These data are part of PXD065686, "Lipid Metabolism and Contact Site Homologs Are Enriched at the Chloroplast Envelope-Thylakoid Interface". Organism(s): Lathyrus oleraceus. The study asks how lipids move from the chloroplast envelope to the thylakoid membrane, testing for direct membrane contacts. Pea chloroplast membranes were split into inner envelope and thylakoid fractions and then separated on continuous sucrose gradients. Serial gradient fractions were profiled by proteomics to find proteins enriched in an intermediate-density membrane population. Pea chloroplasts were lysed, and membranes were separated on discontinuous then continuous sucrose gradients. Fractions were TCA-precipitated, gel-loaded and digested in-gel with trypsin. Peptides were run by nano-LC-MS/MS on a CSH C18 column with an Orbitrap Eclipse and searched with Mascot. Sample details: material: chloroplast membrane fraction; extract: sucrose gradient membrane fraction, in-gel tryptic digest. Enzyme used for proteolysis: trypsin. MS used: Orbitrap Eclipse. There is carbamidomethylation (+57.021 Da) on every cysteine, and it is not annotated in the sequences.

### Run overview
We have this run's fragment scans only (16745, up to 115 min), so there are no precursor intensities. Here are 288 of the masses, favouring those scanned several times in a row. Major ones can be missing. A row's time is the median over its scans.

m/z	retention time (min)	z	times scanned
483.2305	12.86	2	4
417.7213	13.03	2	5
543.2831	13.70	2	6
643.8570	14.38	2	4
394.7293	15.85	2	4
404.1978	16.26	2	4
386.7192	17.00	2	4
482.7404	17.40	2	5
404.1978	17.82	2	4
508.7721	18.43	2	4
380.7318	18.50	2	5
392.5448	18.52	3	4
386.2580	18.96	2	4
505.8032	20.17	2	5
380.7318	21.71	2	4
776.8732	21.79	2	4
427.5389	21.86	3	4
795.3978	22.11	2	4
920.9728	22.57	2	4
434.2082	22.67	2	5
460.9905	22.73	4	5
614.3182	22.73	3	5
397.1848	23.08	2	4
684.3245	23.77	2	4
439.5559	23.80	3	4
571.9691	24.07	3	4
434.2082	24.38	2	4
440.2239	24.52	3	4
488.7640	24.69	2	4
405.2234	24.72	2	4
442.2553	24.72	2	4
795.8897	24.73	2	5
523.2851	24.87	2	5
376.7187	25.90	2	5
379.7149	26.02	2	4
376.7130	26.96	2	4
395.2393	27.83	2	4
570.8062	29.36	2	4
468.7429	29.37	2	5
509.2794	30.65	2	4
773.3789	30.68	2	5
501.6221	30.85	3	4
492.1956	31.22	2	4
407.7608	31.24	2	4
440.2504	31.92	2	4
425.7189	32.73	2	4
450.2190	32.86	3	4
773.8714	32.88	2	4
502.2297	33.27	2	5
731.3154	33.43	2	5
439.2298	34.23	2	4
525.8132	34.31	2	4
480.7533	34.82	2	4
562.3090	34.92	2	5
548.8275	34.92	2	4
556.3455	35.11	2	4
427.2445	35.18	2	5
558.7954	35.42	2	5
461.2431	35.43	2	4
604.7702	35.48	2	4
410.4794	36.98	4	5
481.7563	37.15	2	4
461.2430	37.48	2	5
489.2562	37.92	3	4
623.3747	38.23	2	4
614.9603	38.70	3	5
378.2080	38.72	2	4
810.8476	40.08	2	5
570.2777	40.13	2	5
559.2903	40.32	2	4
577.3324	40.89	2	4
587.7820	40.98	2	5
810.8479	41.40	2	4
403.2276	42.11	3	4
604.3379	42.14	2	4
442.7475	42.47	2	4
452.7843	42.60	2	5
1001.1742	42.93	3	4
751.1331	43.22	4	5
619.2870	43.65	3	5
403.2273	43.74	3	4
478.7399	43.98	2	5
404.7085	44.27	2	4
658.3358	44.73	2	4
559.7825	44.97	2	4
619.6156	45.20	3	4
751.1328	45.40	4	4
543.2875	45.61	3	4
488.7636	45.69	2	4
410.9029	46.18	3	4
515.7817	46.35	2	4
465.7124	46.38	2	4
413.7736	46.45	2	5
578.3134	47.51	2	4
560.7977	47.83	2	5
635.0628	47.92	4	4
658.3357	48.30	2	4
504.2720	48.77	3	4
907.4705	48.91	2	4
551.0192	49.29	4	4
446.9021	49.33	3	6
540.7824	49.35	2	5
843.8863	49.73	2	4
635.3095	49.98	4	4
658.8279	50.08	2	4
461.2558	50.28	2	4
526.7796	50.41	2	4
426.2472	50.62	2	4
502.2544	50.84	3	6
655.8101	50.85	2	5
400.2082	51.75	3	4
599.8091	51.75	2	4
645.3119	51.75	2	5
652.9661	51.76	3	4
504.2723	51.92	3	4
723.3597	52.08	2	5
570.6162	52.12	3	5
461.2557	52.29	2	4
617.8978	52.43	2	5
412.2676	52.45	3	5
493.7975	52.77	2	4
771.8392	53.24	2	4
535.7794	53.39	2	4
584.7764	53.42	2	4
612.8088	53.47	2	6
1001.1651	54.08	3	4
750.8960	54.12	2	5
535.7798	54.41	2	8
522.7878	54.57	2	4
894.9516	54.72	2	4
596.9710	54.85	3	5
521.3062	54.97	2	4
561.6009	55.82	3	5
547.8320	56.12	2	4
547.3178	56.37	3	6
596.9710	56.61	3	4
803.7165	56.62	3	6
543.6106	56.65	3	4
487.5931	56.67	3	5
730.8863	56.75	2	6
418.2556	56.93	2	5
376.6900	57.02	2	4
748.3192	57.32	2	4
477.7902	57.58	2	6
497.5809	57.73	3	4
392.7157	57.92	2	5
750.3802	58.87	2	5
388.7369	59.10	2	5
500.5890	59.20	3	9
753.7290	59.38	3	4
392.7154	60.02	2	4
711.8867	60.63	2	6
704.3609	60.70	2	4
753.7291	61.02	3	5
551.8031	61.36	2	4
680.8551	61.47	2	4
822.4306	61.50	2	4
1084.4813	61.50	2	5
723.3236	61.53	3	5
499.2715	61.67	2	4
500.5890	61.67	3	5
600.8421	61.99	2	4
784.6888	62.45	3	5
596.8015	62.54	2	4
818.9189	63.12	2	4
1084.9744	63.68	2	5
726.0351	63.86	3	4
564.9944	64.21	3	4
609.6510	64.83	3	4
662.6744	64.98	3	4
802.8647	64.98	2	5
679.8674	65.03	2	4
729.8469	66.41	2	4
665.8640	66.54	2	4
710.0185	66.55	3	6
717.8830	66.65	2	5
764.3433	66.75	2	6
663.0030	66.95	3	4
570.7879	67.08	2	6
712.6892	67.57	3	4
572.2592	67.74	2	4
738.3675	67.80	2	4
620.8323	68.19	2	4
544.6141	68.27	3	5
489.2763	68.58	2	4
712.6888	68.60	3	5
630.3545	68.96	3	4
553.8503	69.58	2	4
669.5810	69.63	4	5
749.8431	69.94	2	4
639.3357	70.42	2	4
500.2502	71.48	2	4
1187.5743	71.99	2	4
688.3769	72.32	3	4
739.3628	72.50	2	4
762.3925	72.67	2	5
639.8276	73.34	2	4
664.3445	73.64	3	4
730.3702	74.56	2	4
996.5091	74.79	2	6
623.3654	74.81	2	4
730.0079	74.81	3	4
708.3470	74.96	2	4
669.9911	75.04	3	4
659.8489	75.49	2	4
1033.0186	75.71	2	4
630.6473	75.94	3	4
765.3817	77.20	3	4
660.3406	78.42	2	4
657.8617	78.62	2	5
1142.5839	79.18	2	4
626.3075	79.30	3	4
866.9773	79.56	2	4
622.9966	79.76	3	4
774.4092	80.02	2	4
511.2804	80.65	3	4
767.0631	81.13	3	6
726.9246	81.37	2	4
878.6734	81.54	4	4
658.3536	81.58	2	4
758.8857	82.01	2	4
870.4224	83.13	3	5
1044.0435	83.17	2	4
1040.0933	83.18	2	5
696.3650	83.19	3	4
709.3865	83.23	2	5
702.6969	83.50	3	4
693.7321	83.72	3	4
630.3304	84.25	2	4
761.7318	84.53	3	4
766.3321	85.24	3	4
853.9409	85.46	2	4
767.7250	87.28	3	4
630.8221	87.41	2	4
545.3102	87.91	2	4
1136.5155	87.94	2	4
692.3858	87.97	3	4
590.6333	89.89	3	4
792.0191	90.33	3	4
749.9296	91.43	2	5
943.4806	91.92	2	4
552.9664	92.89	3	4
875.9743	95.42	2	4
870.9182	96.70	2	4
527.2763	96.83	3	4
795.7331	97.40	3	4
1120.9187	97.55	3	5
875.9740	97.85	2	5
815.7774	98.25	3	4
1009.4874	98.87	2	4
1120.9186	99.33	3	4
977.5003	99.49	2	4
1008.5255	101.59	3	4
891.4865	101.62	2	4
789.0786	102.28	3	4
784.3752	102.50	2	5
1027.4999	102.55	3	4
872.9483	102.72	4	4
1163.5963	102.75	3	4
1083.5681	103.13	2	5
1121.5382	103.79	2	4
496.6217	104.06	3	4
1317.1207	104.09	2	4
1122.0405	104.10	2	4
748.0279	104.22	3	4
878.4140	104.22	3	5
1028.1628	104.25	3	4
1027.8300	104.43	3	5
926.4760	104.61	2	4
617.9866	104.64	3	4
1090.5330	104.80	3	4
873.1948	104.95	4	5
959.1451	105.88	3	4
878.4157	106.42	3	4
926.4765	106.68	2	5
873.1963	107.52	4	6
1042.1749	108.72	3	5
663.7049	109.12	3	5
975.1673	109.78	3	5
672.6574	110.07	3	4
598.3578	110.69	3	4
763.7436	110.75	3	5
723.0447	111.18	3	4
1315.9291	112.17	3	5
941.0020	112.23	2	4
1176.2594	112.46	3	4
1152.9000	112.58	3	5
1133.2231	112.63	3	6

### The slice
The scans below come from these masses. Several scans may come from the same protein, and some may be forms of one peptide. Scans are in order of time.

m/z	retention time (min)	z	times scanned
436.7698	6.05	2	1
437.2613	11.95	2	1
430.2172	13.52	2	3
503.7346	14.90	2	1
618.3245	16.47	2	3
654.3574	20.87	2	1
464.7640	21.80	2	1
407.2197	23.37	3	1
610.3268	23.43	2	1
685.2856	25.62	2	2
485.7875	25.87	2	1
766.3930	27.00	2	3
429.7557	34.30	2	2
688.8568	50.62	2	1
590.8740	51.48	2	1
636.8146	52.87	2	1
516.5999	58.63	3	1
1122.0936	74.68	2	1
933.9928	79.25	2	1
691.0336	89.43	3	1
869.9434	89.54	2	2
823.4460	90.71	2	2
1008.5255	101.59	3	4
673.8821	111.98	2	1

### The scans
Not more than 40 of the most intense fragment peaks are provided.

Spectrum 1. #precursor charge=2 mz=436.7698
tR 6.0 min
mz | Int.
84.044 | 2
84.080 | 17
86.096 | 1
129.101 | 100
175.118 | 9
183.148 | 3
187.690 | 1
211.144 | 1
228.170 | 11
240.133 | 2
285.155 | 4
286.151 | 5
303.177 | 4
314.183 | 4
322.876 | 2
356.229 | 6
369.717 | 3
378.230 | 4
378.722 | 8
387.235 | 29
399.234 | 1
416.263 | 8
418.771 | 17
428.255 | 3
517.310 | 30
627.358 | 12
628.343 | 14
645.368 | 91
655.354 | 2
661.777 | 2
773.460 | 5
Ions assigned: 175.118 is y1; 303.177 is y2; 416.263 is y3; 517.310 is y4; 645.368 is y5; 773.460 is y6; 387.235 is y6²⁺; 228.170 is b2; 356.229 is b3; 286.151 is y2-NH3; 399.234 is y3-NH3; 627.358 is y5-H2O; 628.343 is y5-NH3; 314.183 is y5-H2O²⁺; 378.230 is y6-H2O²⁺; 378.722 is y6-NH3²⁺; 211.144 is b2-NH3; 428.255 is parent-NH3²⁺; 84.044 is Q-NH3 immonium; 84.080 is K-NH3 immonium; 86.096 is L/I immonium
Top hit: VKQTLQR
Estimated probability: 0.99
Source protein: ATP synthase subunit beta, chloroplastic (atpB, P05037)

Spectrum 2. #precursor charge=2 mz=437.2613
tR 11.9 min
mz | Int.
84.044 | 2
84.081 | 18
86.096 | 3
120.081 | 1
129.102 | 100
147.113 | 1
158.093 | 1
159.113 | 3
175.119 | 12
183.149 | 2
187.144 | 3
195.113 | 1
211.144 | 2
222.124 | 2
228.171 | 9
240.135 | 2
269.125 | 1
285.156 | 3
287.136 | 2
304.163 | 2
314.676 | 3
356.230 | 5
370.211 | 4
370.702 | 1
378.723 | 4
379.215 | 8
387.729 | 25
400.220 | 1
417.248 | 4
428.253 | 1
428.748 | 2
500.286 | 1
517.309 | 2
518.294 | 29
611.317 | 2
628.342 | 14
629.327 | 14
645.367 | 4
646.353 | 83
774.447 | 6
Compared with scan 1, this peptide measures about 0.98 Da heavier. The peaks in common include scan 1's b2, b3 and y1. Shifted by that mass: that scan's y2 to 304.163, y3 to 417.248, y4 to 518.294, y5 to 646.353, y6 to 774.447.
Ions assigned: 175.119 is y1; 304.163 is y2; 417.248 is y3; 518.294 is y4; 646.353 is y5; 774.447 is y6; 387.729 is y6²⁺; 228.171 is b2; 356.230 is b3; 158.093 is y1-NH3; 287.136 is y2-NH3; 400.220 is y3-NH3; 500.286 is y4-H2O; 628.342 is y5-H2O; 629.327 is y5-NH3; 314.676 is y5-H2O²⁺; 378.723 is y6-H2O²⁺; 379.215 is y6-NH3²⁺; 211.144 is b2-NH3; 428.253 is parent-H2O²⁺; 428.748 is parent-NH3²⁺; 84.044 is Q-NH3 immonium; 84.081 is K-NH3 immonium; 86.096 is L/I immonium
Top hit: VKQTLQ(deam)R
Estimated probability: 0.99
Source protein: ATP synthase subunit beta, chloroplastic (atpB, P05037)

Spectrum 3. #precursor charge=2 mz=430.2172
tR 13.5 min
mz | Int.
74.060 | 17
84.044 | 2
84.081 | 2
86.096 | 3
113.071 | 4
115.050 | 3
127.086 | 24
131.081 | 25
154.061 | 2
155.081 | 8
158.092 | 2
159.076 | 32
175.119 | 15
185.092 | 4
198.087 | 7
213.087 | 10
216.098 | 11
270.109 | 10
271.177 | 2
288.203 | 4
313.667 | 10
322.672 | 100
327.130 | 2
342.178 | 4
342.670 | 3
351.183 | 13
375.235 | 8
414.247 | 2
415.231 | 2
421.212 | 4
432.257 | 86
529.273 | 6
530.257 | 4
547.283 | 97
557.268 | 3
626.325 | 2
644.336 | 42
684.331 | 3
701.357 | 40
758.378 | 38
Ions assigned: 432.257 is y3; 547.283 is y4; 644.336 is y5; 322.672 is y5²⁺; 216.098 is b2; 414.247 is y3-H2O; 415.231 is y3-NH3; 529.273 is y4-H2O; 530.257 is y4-NH3; 626.325 is y5-H2O; 313.667 is y5-H2O²⁺; 198.087 is b2-H2O; 421.212 is parent-H2O²⁺; 185.092 is int. PD-CO; 213.087 is int. PD; 74.060 is T immonium; 84.081 is K-NH3 immonium
Top hit: NTPDVWK
Estimated probability: 0.75
Other possibilities: something unlisted 0.25
Source protein: Stromal processing peptidase, chloroplastic (SPP, Q40983), if the peptide is right

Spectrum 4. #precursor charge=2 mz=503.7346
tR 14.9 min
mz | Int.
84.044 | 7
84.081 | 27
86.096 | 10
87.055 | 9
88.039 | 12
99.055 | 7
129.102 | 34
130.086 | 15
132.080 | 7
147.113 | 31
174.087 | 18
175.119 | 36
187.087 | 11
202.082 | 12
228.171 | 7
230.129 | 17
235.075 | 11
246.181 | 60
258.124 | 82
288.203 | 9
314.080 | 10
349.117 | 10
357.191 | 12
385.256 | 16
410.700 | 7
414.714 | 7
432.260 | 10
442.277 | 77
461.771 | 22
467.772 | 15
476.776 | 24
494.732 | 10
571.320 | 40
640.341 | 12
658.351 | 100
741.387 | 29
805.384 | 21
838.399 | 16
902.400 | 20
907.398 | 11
Ions assigned: 175.119 is y1; 288.203 is y2; 385.256 is y3; 442.277 is y4; 571.320 is y5; 658.351 is y6; 805.384 is y7; 202.082 is b2; 349.117 is b3; 640.341 is y6-H2O; 741.387 is y7-CH4SO; 87.055 is a1; 174.087 is a2; 494.732 is parent-H2O²⁺; 235.075 is int. SM(ox); 84.044 is E-H2O immonium; 86.096 is L/I immonium
Top hit: NSM(ox)SEGPLR
Estimated probability: 0.99
Source protein: Light-harvesting complex-like protein ohp2 (KIW84_065149, A0A9D5A721)

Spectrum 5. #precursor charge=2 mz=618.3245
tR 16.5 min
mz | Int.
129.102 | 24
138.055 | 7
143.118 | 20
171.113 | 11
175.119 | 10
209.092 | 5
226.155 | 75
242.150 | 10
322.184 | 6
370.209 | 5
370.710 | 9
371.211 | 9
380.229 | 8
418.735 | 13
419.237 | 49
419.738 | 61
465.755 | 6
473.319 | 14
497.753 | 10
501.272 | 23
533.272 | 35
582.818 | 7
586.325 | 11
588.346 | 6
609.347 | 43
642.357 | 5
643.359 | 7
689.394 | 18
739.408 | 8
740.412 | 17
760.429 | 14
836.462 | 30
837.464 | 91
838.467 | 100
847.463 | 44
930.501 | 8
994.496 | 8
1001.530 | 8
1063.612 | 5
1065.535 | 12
Ions assigned: 175.119 is y1; 473.319 is y4; 588.346 is y5; 689.394 is y6; 760.429 is y7; 847.463 is y8; 994.496 is y9; 497.753 is y9²⁺; 1065.535 is y10; 533.272 is y10²⁺; 171.113 is b2; 242.150 is b3; 930.501 is y9-CH4SO; 465.755 is y9-CH4SO²⁺; 1001.530 is y10-CH4SO; 501.272 is y10-CH4SO²⁺; 143.118 is a2; 586.325 is parent-CH4SO²⁺
Top hit: AVAM(ox)SATDGLKR
Estimated probability: 0.99
Source protein: ATP synthase subunit beta, chloroplastic (atpB, P05037)

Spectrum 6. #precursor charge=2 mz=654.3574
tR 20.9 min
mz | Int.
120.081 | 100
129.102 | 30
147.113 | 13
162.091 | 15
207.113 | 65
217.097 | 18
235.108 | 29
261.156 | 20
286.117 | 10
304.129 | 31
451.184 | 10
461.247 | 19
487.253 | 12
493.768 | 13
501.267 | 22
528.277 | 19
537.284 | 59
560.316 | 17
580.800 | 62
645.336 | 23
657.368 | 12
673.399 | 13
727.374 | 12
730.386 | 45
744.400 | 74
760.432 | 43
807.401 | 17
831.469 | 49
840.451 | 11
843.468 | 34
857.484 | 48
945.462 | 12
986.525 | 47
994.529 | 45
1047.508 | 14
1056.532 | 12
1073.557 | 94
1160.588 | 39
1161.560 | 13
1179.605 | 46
Ions assigned: 461.247 is y4; 560.316 is y5; 673.399 is y6; 760.432 is y7; 831.469 is y8; 994.529 is y9; 1179.605 is y11; 730.386 is b7-H2O
Top hit: KGQYASLVGTQR
Estimated probability: 0.99
Source protein: ABC transporter B member 28 (KIW84_013051, A0A9D5GX69)

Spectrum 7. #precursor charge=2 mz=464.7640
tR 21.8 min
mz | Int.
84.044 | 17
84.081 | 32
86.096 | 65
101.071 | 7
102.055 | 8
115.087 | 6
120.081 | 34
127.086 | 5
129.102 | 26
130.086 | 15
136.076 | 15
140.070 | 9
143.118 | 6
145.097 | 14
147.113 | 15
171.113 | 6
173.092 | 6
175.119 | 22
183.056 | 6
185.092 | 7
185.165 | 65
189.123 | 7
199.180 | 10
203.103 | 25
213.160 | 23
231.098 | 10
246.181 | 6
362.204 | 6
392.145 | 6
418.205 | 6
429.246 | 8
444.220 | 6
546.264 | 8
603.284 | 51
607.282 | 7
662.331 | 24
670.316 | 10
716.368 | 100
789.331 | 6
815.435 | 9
Ions assigned: 175.119 is y1; 418.205 is y3; 546.264 is y4; 603.284 is y5; 716.368 is y6; 815.435 is y7; 213.160 is b2; 185.165 is a2; 143.118 is int. LG-CO; 171.113 is int. LG; 84.044 is Q-NH3 immonium; 86.096 is L/I immonium; 101.071 is Q immonium
Top hit: LVLGQQDR
Estimated probability: 0.99
Source protein: Rieske domain-containing protein (KIW84_061171, A0A9D4W3N5)

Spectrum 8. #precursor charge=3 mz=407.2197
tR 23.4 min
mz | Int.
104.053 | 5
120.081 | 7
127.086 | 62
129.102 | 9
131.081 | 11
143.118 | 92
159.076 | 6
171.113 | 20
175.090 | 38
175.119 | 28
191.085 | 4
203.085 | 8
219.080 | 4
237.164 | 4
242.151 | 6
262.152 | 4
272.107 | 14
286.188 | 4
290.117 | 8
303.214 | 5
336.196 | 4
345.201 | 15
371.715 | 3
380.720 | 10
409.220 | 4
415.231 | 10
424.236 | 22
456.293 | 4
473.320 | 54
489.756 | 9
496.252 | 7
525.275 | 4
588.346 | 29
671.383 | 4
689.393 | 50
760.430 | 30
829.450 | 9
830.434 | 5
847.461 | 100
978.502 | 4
Relative to scan 5, this peptide measures about 16.00 Da lighter. Recurring here: that scan's b2, b3, y1, y4, y5, y6, y7 and y8. Shifted by that mass, divided by the ion's charge: scan 5's y9 to 978.502, y9²⁺ to 489.756, y10²⁺ to 525.275.
Ions assigned: 175.119 is y1; 303.214 is y2; 473.320 is y4; 237.164 is y4²⁺; 588.346 is y5; 689.393 is y6; 345.201 is y6²⁺; 760.430 is y7; 380.720 is y7²⁺; 847.461 is y8; 424.236 is y8²⁺; 978.502 is y9; 489.756 is y9²⁺; 525.275 is y10²⁺; 171.113 is b2; 242.151 is b3; 286.188 is y2-NH3; 456.293 is y4-NH3; 671.383 is y6-H2O; 336.196 is y6-H2O²⁺; 371.715 is y7-H2O²⁺; 829.450 is y8-H2O; 830.434 is y8-NH3; 415.231 is y8-H2O²⁺; 143.118 is a2; 131.081 is int. SA-CO; 159.076 is int. SA; 175.090 is int. AM-CO; 191.085 is int. MS-CO; 203.085 is int. AM; 219.080 is int. MS; 272.107 is int. AMS-H2O; 290.117 is int. AMS; 104.053 is M immonium
Top hit: AVAMSATDGLKR
Estimated probability: 0.99
Source protein: ATP synthase subunit beta, chloroplastic (atpB, P05037)

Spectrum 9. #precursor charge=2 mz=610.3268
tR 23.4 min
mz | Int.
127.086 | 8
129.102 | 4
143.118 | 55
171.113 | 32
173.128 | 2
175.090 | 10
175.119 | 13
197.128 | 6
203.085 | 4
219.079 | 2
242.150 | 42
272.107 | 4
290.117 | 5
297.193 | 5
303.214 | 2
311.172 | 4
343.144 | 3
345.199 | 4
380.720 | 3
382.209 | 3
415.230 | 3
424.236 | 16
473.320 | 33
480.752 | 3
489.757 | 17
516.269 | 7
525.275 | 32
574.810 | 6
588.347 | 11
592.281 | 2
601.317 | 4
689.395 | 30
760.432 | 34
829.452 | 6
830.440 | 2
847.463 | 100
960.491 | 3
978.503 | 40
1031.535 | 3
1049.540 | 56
The same neutral mass as scan 8, at another charge and at about the same time. Recurring here: scan 8's y6²⁺, y7, y7²⁺, y8, y8²⁺, y9, y9²⁺ and y10²⁺.
Ions assigned: 175.119 is y1; 303.214 is y2; 473.320 is y4; 588.347 is y5; 689.395 is y6; 345.199 is y6²⁺; 760.432 is y7; 380.720 is y7²⁺; 847.463 is y8; 424.236 is y8²⁺; 978.503 is y9; 489.757 is y9²⁺; 1049.540 is y10; 525.275 is y10²⁺; 574.810 is y11²⁺; 171.113 is b2; 242.150 is b3; 829.452 is y8-H2O; 830.440 is y8-NH3; 415.230 is y8-H2O²⁺; 960.491 is y9-H2O; 480.752 is y9-H2O²⁺; 1031.535 is y10-H2O; 516.269 is y10-H2O²⁺; 143.118 is a2; 601.317 is parent-H2O²⁺; 175.090 is int. AM-CO; 203.085 is int. AM; 219.079 is int. MS; 272.107 is int. AMS-H2O; 290.117 is int. AMS
Top hit: AVAMSATDGLKR
Estimated probability: 0.99
Source protein: ATP synthase subunit beta, chloroplastic (atpB, P05037)

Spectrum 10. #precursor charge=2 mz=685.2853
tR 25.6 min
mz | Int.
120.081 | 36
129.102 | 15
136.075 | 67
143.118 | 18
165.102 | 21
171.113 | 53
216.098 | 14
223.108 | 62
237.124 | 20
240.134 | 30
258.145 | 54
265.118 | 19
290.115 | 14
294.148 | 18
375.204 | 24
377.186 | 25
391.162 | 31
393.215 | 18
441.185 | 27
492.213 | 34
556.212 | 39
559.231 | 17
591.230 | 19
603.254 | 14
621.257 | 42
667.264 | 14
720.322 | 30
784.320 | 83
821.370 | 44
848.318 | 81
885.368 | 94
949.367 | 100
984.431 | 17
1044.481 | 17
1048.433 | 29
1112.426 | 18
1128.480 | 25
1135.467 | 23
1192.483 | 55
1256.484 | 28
Ions assigned: 294.148 is y2; 441.185 is y3; 556.212 is y4; 848.318 is y6; 949.367 is y7; 1112.426 is y8; 1256.484 is y10; 171.113 is b2; 258.145 is b3; 129.102 is y1-H2O; 377.186 is y3-CH4SO; 492.213 is y4-CH4SO; 621.257 is y5-CH4SO; 784.320 is y6-CH4SO; 885.368 is y7-CH4SO; 1048.433 is y8-CH4SO; 1135.467 is y9-CH4SO; 591.230 is y9-H2O²⁺; 1192.483 is y10-CH4SO; 240.134 is b3-H2O; 143.118 is a2; 136.075 is Y immonium
Top hit: IGSYTYEDM(ox)M(ox)K
Estimated probability: 0.99
Source protein: Porphobilinogen deaminase, chloroplastic (HEMC, Q43082)

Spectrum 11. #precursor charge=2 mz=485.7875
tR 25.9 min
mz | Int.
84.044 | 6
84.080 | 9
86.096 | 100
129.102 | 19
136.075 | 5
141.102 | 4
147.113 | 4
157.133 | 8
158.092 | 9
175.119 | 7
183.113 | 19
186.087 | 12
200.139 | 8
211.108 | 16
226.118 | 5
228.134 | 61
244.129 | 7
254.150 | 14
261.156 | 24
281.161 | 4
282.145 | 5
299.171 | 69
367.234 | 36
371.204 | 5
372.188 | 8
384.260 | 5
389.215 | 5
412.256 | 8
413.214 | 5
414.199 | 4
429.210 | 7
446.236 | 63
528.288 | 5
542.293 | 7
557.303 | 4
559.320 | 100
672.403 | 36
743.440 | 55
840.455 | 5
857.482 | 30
Ions assigned: 147.113 is y1; 261.156 is y2; 389.215 is y3; 446.236 is y4; 559.320 is y5; 672.403 is y6; 743.440 is y7; 857.482 is y8; 228.134 is b2; 299.171 is b3; 412.256 is b4; 129.102 is y1-H2O; 244.129 is y2-NH3; 371.204 is y3-H2O; 372.188 is y3-NH3; 429.210 is y4-NH3; 542.293 is y5-NH3; 840.455 is y8-NH3; 211.108 is b2-NH3; 281.161 is b3-H2O; 282.145 is b3-NH3; 200.139 is a2; 384.260 is a4; 158.092 is int. NA-CO; 186.087 is int. NA; 413.214 is int. IGQN; 84.044 is Q-NH3 immonium; 84.080 is K-NH3 immonium; 86.096 is L/I immonium
Top hit: INAIIGQNK
Estimated probability: 0.99
Source protein: 50S ribosomal protein L20 (rpl20, A0A0F6NGK1)

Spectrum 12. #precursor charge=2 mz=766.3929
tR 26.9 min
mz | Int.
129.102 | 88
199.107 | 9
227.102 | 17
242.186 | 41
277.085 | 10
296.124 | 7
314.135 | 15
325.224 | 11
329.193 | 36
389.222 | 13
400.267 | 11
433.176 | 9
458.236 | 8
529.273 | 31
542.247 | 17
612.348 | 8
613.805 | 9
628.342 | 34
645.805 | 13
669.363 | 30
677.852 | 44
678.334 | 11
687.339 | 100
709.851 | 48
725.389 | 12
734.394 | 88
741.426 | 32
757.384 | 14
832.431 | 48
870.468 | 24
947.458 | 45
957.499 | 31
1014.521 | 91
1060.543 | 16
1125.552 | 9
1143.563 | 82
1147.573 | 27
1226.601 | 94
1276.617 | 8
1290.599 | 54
Ions assigned: 329.193 is y3; 458.236 is y4; 529.273 is y5; 628.342 is y6; 741.426 is y7; 870.468 is y8; 957.499 is y9; 1014.521 is y10; 1143.563 is y11; 1290.599 is y12; 645.805 is y12²⁺; 709.851 is y13²⁺; 242.186 is b2; 389.222 is b3; 1125.552 is y11-H2O; 1226.601 is y12-CH4SO; 613.805 is y12-CH4SO²⁺; 677.852 is y13-CH4SO²⁺; 325.224 is b3-CH4SO; 734.394 is parent-CH4SO²⁺; 757.384 is parent-H2O²⁺; 277.085 is int. M(ox)E
Top hit: LKM(ox)EGSEIVAEGPR
Estimated probability: 0.99
Source protein: PGR5-like protein 1A (KIW84_025290, A0A9D4YIU0)

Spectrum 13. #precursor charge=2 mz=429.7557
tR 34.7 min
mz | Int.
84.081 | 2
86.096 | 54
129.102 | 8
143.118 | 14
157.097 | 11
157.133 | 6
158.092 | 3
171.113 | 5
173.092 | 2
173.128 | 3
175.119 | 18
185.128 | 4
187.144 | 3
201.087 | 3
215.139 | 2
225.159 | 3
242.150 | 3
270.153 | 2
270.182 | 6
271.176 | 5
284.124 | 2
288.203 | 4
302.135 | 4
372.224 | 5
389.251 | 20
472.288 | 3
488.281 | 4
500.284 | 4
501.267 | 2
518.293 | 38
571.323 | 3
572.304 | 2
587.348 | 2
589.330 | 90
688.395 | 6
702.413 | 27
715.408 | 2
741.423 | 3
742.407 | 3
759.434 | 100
Ions assigned: 175.119 is y1; 288.203 is y2; 389.251 is y3; 518.293 is y4; 589.330 is y5; 702.413 is y6; 759.434 is y7; 157.097 is b2; 270.182 is b3; 158.092 is y1-NH3; 271.176 is y2-NH3; 372.224 is y3-NH3; 500.284 is y4-H2O; 501.267 is y4-NH3; 571.323 is y5-H2O; 572.304 is y5-NH3; 741.423 is y7-H2O; 742.407 is y7-NH3; 129.102 is a2; 143.118 is int. GL-CO; 157.133 is int. LA-CO; 171.113 is int. GL; 173.092 is int. AE-CO; 185.128 is int. LA; 187.144 is int. TI-CO; 201.087 is int. AE; 215.139 is int. TI; 242.150 is int. GLA; 284.124 is int. AET-H2O; 302.135 is int. AET; 86.096 is L/I immonium
Top hit: VGLAETIR
Estimated probability: 0.99
Source protein: ATP synthase subunit beta, chloroplastic (atpB, P05037)

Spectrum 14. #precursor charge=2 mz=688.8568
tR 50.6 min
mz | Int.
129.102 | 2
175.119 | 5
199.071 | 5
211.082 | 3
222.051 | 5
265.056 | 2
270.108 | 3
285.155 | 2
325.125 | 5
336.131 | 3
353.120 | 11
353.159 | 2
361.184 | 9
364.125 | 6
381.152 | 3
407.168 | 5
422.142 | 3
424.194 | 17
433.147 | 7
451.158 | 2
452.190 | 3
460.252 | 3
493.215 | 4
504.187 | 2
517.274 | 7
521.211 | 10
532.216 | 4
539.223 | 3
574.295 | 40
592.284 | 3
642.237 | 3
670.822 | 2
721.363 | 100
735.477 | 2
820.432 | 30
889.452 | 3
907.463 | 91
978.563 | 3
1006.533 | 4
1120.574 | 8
Ions assigned: nothing assigned
Top hit: no confident match

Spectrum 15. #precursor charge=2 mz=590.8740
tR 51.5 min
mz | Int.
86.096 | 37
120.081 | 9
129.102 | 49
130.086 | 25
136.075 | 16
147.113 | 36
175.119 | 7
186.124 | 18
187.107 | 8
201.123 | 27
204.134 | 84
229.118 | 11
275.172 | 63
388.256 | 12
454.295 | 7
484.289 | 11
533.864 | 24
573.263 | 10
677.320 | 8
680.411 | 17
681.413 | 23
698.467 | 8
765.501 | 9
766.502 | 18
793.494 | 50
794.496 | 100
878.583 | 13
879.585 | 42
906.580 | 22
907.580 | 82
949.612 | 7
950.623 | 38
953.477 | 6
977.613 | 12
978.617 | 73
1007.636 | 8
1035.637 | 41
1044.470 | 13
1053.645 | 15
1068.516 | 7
Ions assigned: 147.113 is y1; 204.134 is y2; 275.172 is y3; 388.256 is y4; 229.118 is b2; 484.289 is b4; 680.411 is b6; 793.494 is b7; 906.580 is b8; 977.613 is b9; 129.102 is y1-H2O; 130.086 is y1-NH3; 186.124 is y2-H2O; 187.107 is y2-NH3; 201.123 is a2; 765.501 is a7; 878.583 is a8; 86.096 is L/I immonium
Top hit: DIVRPVIIAGK
Estimated probability: 0.99
Source protein: Protein LOW PSII ACCUMULATION 1 (KIW84_030999, A0A9D5B016)

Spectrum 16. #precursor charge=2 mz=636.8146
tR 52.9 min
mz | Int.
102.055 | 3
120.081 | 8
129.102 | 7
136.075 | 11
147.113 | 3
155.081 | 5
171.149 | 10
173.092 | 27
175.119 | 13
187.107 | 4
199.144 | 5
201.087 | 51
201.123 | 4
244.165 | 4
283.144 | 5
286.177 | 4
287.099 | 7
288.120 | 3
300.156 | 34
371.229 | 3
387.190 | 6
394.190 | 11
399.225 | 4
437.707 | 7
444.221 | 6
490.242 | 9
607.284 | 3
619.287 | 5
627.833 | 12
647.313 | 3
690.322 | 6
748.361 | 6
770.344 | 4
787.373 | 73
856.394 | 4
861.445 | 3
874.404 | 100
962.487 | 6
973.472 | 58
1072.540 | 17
Ions assigned: 175.119 is y1; 490.242 is y3; 619.287 is y4; 690.322 is y5; 787.373 is y6; 394.190 is y6²⁺; 874.404 is y7; 437.707 is y7²⁺; 973.472 is y8; 1072.540 is y9; 201.087 is b2; 300.156 is b3; 399.225 is b4; 770.344 is y6-NH3; 856.394 is y7-H2O; 173.092 is a2; 371.229 is a4; 171.149 is int. VV-CO; 187.107 is int. VS; 199.144 is int. VV; 286.177 is int. VVS; 102.055 is E immonium
Top hit: AEVVSPAEWER
Estimated probability: 0.99
Source protein: Protein LOW PSII ACCUMULATION 1 (KIW84_030999, A0A9D5B016)

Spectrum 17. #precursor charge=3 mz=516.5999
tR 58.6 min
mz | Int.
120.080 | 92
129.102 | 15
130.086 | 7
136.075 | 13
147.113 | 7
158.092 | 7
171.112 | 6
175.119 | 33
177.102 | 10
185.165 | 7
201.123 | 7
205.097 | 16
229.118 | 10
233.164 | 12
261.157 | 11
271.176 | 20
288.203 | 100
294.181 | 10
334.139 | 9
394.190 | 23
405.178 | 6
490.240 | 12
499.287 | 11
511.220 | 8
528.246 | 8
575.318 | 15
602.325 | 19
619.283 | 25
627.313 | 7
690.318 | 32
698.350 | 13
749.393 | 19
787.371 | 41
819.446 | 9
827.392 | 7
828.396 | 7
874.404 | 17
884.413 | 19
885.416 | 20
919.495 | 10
Against scan 16, the neutral mass is about 275.16 Da heavier. The peaks in common include that scan's y1, y3, y4, y5, y6, y6²⁺ and y7. Moved by the same mass: scan 16's b3 to 575.318 (b5 here).
Ions assigned: 175.119 is y1; 490.240 is y3; 619.283 is y4; 690.318 is y5; 787.371 is y6; 394.190 is y6²⁺; 874.404 is y7; 575.318 is b5; 158.092 is y1-NH3; 201.123 is int. EV-CO; 229.118 is int. EV; 120.080 is F immonium
Top hit: FKAEVVSPAEWER
Estimated probability: 0.99
Source protein: Protein LOW PSII ACCUMULATION 1 (KIW84_030999, A0A9D5B016)

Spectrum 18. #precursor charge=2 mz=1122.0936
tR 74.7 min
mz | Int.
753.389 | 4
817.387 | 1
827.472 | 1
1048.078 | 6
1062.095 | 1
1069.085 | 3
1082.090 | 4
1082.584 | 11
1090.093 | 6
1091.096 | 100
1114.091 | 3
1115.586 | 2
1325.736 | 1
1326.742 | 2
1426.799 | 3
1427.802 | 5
Ions assigned: 827.472 is y9; 1325.736 is y15; 1426.799 is y16; 817.387 is b7; 753.389 is b7-CH4SO; 1090.093 is parent-CH4SO²⁺; 1326.742 is y15 iso1
Top hit: RGM(ox)EVIDTGAALSVPVGGATLGR
Estimated probability: 0.60
Other possibilities: something unlisted 0.40
Source protein: ATP synthase subunit beta, chloroplastic (atpB, P05037), if the peptide is right

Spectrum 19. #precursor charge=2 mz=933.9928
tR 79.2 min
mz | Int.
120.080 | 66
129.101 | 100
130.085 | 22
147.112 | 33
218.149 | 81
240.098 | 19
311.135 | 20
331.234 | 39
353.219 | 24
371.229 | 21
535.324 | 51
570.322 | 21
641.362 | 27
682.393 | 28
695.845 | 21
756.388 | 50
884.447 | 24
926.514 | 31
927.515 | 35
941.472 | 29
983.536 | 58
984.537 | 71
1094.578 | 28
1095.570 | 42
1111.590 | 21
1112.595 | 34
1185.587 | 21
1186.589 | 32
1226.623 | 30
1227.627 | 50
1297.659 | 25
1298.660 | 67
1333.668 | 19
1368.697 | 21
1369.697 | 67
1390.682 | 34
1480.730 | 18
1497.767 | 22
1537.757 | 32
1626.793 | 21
Ions assigned: 147.112 is y1; 218.149 is y2; 331.234 is y3; 535.324 is y5; 682.393 is y6; 926.514 is y8; 983.536 is y9; 1111.590 is y10; 1226.623 is y11; 1297.659 is y12; 1368.697 is y13; 371.229 is b3; 570.322 is b5; 641.362 is b6; 756.388 is b7; 884.447 is b8; 941.472 is b9; 1185.587 is b11; 129.101 is y1-H2O; 130.085 is y1-NH3; 353.219 is b3-H2O; 120.080 is F immonium; 927.515 is y8 iso1; 984.537 is y9 iso1
Top hit: KLEQAADQGPFFGFIAK
Estimated probability: 0.99
Source protein: Light-harvesting complex-like protein ohp2 (KIW84_065149, A0A9D5A721)

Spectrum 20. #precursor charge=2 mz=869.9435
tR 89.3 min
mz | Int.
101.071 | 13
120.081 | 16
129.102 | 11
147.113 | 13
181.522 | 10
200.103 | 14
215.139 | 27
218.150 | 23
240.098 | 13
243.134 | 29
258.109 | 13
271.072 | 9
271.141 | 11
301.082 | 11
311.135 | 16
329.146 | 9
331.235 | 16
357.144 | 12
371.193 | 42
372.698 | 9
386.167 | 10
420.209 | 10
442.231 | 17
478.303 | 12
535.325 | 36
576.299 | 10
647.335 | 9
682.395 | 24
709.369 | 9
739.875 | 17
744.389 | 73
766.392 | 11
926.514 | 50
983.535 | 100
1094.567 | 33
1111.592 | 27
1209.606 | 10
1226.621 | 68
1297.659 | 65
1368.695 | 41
Relative to scan 19, this peptide measures about 128.10 Da lighter. Shared peaks include scan 19's y5, y6, y8, y9, y10, y11, y12 and y13. Shifted by that mass: scan 19's b3 to 243.134 (b2 here), b5 to 442.231 (b4 here).
Ions assigned: 147.113 is y1; 218.150 is y2; 331.235 is y3; 478.303 is y4; 535.325 is y5; 682.395 is y6; 926.514 is y8; 983.535 is y9; 1111.592 is y10; 1226.621 is y11; 1297.659 is y12; 1368.695 is y13; 243.134 is b2; 371.193 is b3; 442.231 is b4; 129.102 is y1-H2O; 1094.567 is y10-NH3; 1209.606 is y11-NH3; 739.875 is y14-H2O²⁺; 215.139 is a2; 200.103 is int. QA; 240.098 is int. EQ-H2O; 258.109 is int. EQ; 271.141 is int. QAA; 311.135 is int. EQA-H2O; 329.146 is int. EQA; 386.167 is int. QAAD; 709.369 is int. PFFGFI; 101.071 is Q immonium; 120.081 is F immonium
Top hit: LEQAADQGPFFGFIAK
Estimated probability: 0.99
Source protein: Light-harvesting complex-like protein ohp2 (KIW84_065149, A0A9D5A721)

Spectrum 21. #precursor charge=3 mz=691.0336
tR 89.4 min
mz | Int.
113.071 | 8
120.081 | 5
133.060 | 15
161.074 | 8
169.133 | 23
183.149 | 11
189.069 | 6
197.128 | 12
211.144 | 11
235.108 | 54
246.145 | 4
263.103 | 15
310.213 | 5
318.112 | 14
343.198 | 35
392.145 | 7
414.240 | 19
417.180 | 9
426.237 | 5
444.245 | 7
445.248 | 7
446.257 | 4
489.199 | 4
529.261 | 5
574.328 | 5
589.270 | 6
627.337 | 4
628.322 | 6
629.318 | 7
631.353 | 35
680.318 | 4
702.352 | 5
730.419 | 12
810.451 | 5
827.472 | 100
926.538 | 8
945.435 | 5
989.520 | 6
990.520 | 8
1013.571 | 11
Ions assigned: 574.328 is y6; 631.353 is y7; 730.419 is y8; 827.472 is y9; 414.240 is y9²⁺; 926.538 is y10; 1013.571 is y11; 189.069 is b2; 318.112 is b3; 417.180 is b4; 945.435 is b10; 810.451 is y9-NH3; 161.074 is a2; 169.133 is int. VP-CO; 197.128 is int. VP; 343.198 is int. AALS
Top hit: GMEVIDTGAALSVPVGGATLGR
Estimated probability: 0.90
Source protein: ATP synthase subunit beta, chloroplastic (atpB, P05037)

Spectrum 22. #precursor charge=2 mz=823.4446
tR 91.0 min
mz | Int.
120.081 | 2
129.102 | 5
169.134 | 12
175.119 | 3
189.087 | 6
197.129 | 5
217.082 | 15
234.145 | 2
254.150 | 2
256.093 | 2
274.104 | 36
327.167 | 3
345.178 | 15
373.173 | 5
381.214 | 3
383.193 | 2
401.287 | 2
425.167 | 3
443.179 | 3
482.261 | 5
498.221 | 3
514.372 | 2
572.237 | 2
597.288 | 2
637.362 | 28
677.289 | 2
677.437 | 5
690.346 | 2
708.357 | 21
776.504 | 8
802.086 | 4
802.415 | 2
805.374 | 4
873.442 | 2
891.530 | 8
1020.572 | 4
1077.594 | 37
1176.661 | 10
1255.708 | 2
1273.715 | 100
Ions assigned: 175.119 is y1; 401.287 is y3; 514.372 is y4; 677.437 is y5; 776.504 is y6; 891.530 is y7; 1020.572 is y8; 1077.594 is y9; 1176.661 is y10; 1273.715 is y11; 637.362 is y11²⁺; 217.082 is b2; 274.104 is b3; 373.173 is b4; 1255.708 is y11-H2O; 256.093 is b3-H2O; 189.087 is a2; 345.178 is a4; 169.134 is int. VP-CO; 197.129 is int. VP; 254.150 is int. GVP; 383.193 is int. EGVP; 498.221 is int. PVGED; 597.288 is int. PVGEDV
Top hit: SEGVPVGEDVYIILR
Estimated probability: 0.99
Source protein: Protein LOW PSII ACCUMULATION 1 (KIW84_030999, A0A9D5B016)

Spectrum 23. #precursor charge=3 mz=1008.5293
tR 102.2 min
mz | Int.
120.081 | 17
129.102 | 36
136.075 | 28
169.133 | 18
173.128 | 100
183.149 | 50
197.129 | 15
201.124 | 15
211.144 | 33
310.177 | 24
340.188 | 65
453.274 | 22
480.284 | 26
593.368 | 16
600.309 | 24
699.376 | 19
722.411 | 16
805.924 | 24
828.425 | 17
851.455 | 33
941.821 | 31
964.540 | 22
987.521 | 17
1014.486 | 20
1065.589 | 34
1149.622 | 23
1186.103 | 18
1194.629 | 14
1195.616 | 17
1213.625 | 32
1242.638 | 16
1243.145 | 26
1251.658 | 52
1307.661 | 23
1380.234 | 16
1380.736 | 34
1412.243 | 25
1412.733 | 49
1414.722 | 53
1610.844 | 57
Ions assigned: 310.177 is y2; 480.284 is y4; 593.368 is y5; 722.411 is y6; 851.455 is y7; 964.540 is y8; 1065.589 is y9; 1194.629 is y10; 1251.658 is y11; 1414.722 is y12; 1610.844 is y14; 805.924 is y14²⁺; 1186.103 is y21²⁺; 1242.638 is y22²⁺; 1412.243 is y25²⁺; 941.821 is y25³⁺; 201.124 is b2; 129.102 is y1-H2O; 1380.234 is y25-CH4SO²⁺; 173.128 is a2; 169.133 is int. VP-CO; 183.149 is int. PL-CO; 197.129 is int. VP; 211.144 is int. PL; 340.188 is int. PLE; 453.274 is int. PLEI; 600.309 is int. PLEIM(ox); 699.376 is int. PLEIM(ox)V; 136.075 is Y immonium; 1243.145 is y22²⁺ iso1; 1380.736 is y25-CH4SO²⁺ iso1
Top hit: TVPLEIM(ox)VEGEKAPVYGETLEELGLYK
Estimated probability: 0.90
Source protein: peptidylprolyl isomerase (KIW84_011487, A0A9D5BF26)

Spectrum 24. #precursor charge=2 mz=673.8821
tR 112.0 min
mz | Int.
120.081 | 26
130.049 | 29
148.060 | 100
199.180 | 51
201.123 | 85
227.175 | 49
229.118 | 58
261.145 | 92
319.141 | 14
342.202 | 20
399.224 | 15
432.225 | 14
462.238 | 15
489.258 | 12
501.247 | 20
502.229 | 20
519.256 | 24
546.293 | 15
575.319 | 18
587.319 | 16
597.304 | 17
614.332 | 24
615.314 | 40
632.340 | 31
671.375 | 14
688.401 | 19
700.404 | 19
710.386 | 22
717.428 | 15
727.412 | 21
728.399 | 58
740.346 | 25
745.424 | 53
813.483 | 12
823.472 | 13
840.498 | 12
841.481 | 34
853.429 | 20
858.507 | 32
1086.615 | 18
Ions assigned: 148.060 is y1; 261.145 is y2; 489.258 is y4; 227.175 is b2; 688.401 is b6; 745.424 is b7; 858.507 is b8; 1086.615 is b10; 130.049 is y1-H2O; 671.375 is b6-NH3; 727.412 is b7-H2O; 728.399 is b7-NH3; 840.498 is b8-H2O; 841.481 is b8-NH3; 199.180 is a2; 717.428 is a7; 201.123 is int. LS; 229.118 is int. LD; 319.141 is int. NFG; 342.202 is int. ILD; 399.224 is int. GILD; 432.225 is int. NFGI; 120.081 is F immonium
Top hit: ILLSNFGILDLE
Estimated probability: 0.99
Source protein: Light-harvesting complex-like protein ohp2 (KIW84_065149, A0A9D5A721)

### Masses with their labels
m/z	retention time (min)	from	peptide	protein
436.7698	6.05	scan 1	VKQTLQR	atpB
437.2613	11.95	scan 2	VKQTLQ(deam)R	atpB
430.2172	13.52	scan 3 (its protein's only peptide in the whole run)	NTPDVWK (uncertain)	SPP, if the peptide is right (rests on one peptide)
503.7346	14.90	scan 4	NSM(ox)SEGPLR	Light-harvesting complex-like protein ohp2 (A0A9D5A721)
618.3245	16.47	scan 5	AVAM(ox)SATDGLKR	atpB
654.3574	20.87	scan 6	KGQYASLVGTQR	ABC transporter B member 28 (A0A9D5GX69)
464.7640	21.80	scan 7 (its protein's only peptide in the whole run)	LVLGQQDR	Rieske domain-containing protein (A0A9D4W3N5) (rests on one peptide)
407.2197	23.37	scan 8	AVAMSATDGLKR	atpB
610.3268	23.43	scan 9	AVAMSATDGLKR	atpB
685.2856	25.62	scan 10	IGSYTYEDM(ox)M(ox)K	HEMC
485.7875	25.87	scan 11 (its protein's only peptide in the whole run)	INAIIGQNK	rpl20 (rests on one peptide)
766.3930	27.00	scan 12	LKM(ox)EGSEIVAEGPR	PGR5-like protein 1A (A0A9D4YIU0)
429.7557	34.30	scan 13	VGLAETIR	atpB
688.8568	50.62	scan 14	unknown	-
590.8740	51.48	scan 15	DIVRPVIIAGK	Protein LOW PSII ACCUMULATION 1 (A0A9D5B016)
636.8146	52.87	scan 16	AEVVSPAEWER	Protein LOW PSII ACCUMULATION 1 (A0A9D5B016)
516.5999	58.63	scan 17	FKAEVVSPAEWER	Protein LOW PSII ACCUMULATION 1 (A0A9D5B016)
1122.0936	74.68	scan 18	RGM(ox)EVIDTGAALSVPVGGATLGR (uncertain)	atpB, if the peptide is right
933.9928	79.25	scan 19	KLEQAADQGPFFGFIAK	Light-harvesting complex-like protein ohp2 (A0A9D5A721)
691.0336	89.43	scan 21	GMEVIDTGAALSVPVGGATLGR	atpB
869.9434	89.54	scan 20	LEQAADQGPFFGFIAK	Light-harvesting complex-like protein ohp2 (A0A9D5A721)
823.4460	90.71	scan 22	SEGVPVGEDVYIILR	Protein LOW PSII ACCUMULATION 1 (A0A9D5B016)
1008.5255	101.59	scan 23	TVPLEIM(ox)VEGEKAPVYGETLEELGLYK	peptidylprolyl isomerase (A0A9D5BF26)
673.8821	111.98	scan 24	ILLSNFGILDLE	Light-harvesting complex-like protein ohp2 (A0A9D5A721)

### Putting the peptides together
- Scans 1, 2, 5, 8, 9, 13 and 21: 4 peptides of ATP synthase subunit beta, chloroplastic (atpB, P05037). These scans cover residues 76-109, 391-397 and 449-456 of its 491 residues. Scan 18 may belong here too.
- Scans 4, 19, 20 and 24: 4 peptides of Light-harvesting complex-like protein ohp2 (KIW84_065149, A0A9D5A721). These scans cover residues 67-75, 139-155 and 188-199 of its 199 residues.
- Scans 15, 16, 17 and 22: 4 peptides of Protein LOW PSII ACCUMULATION 1 (KIW84_030999, A0A9D5B016). These scans cover residues 290-300, 379-391 and 399-413 of its 447 residues.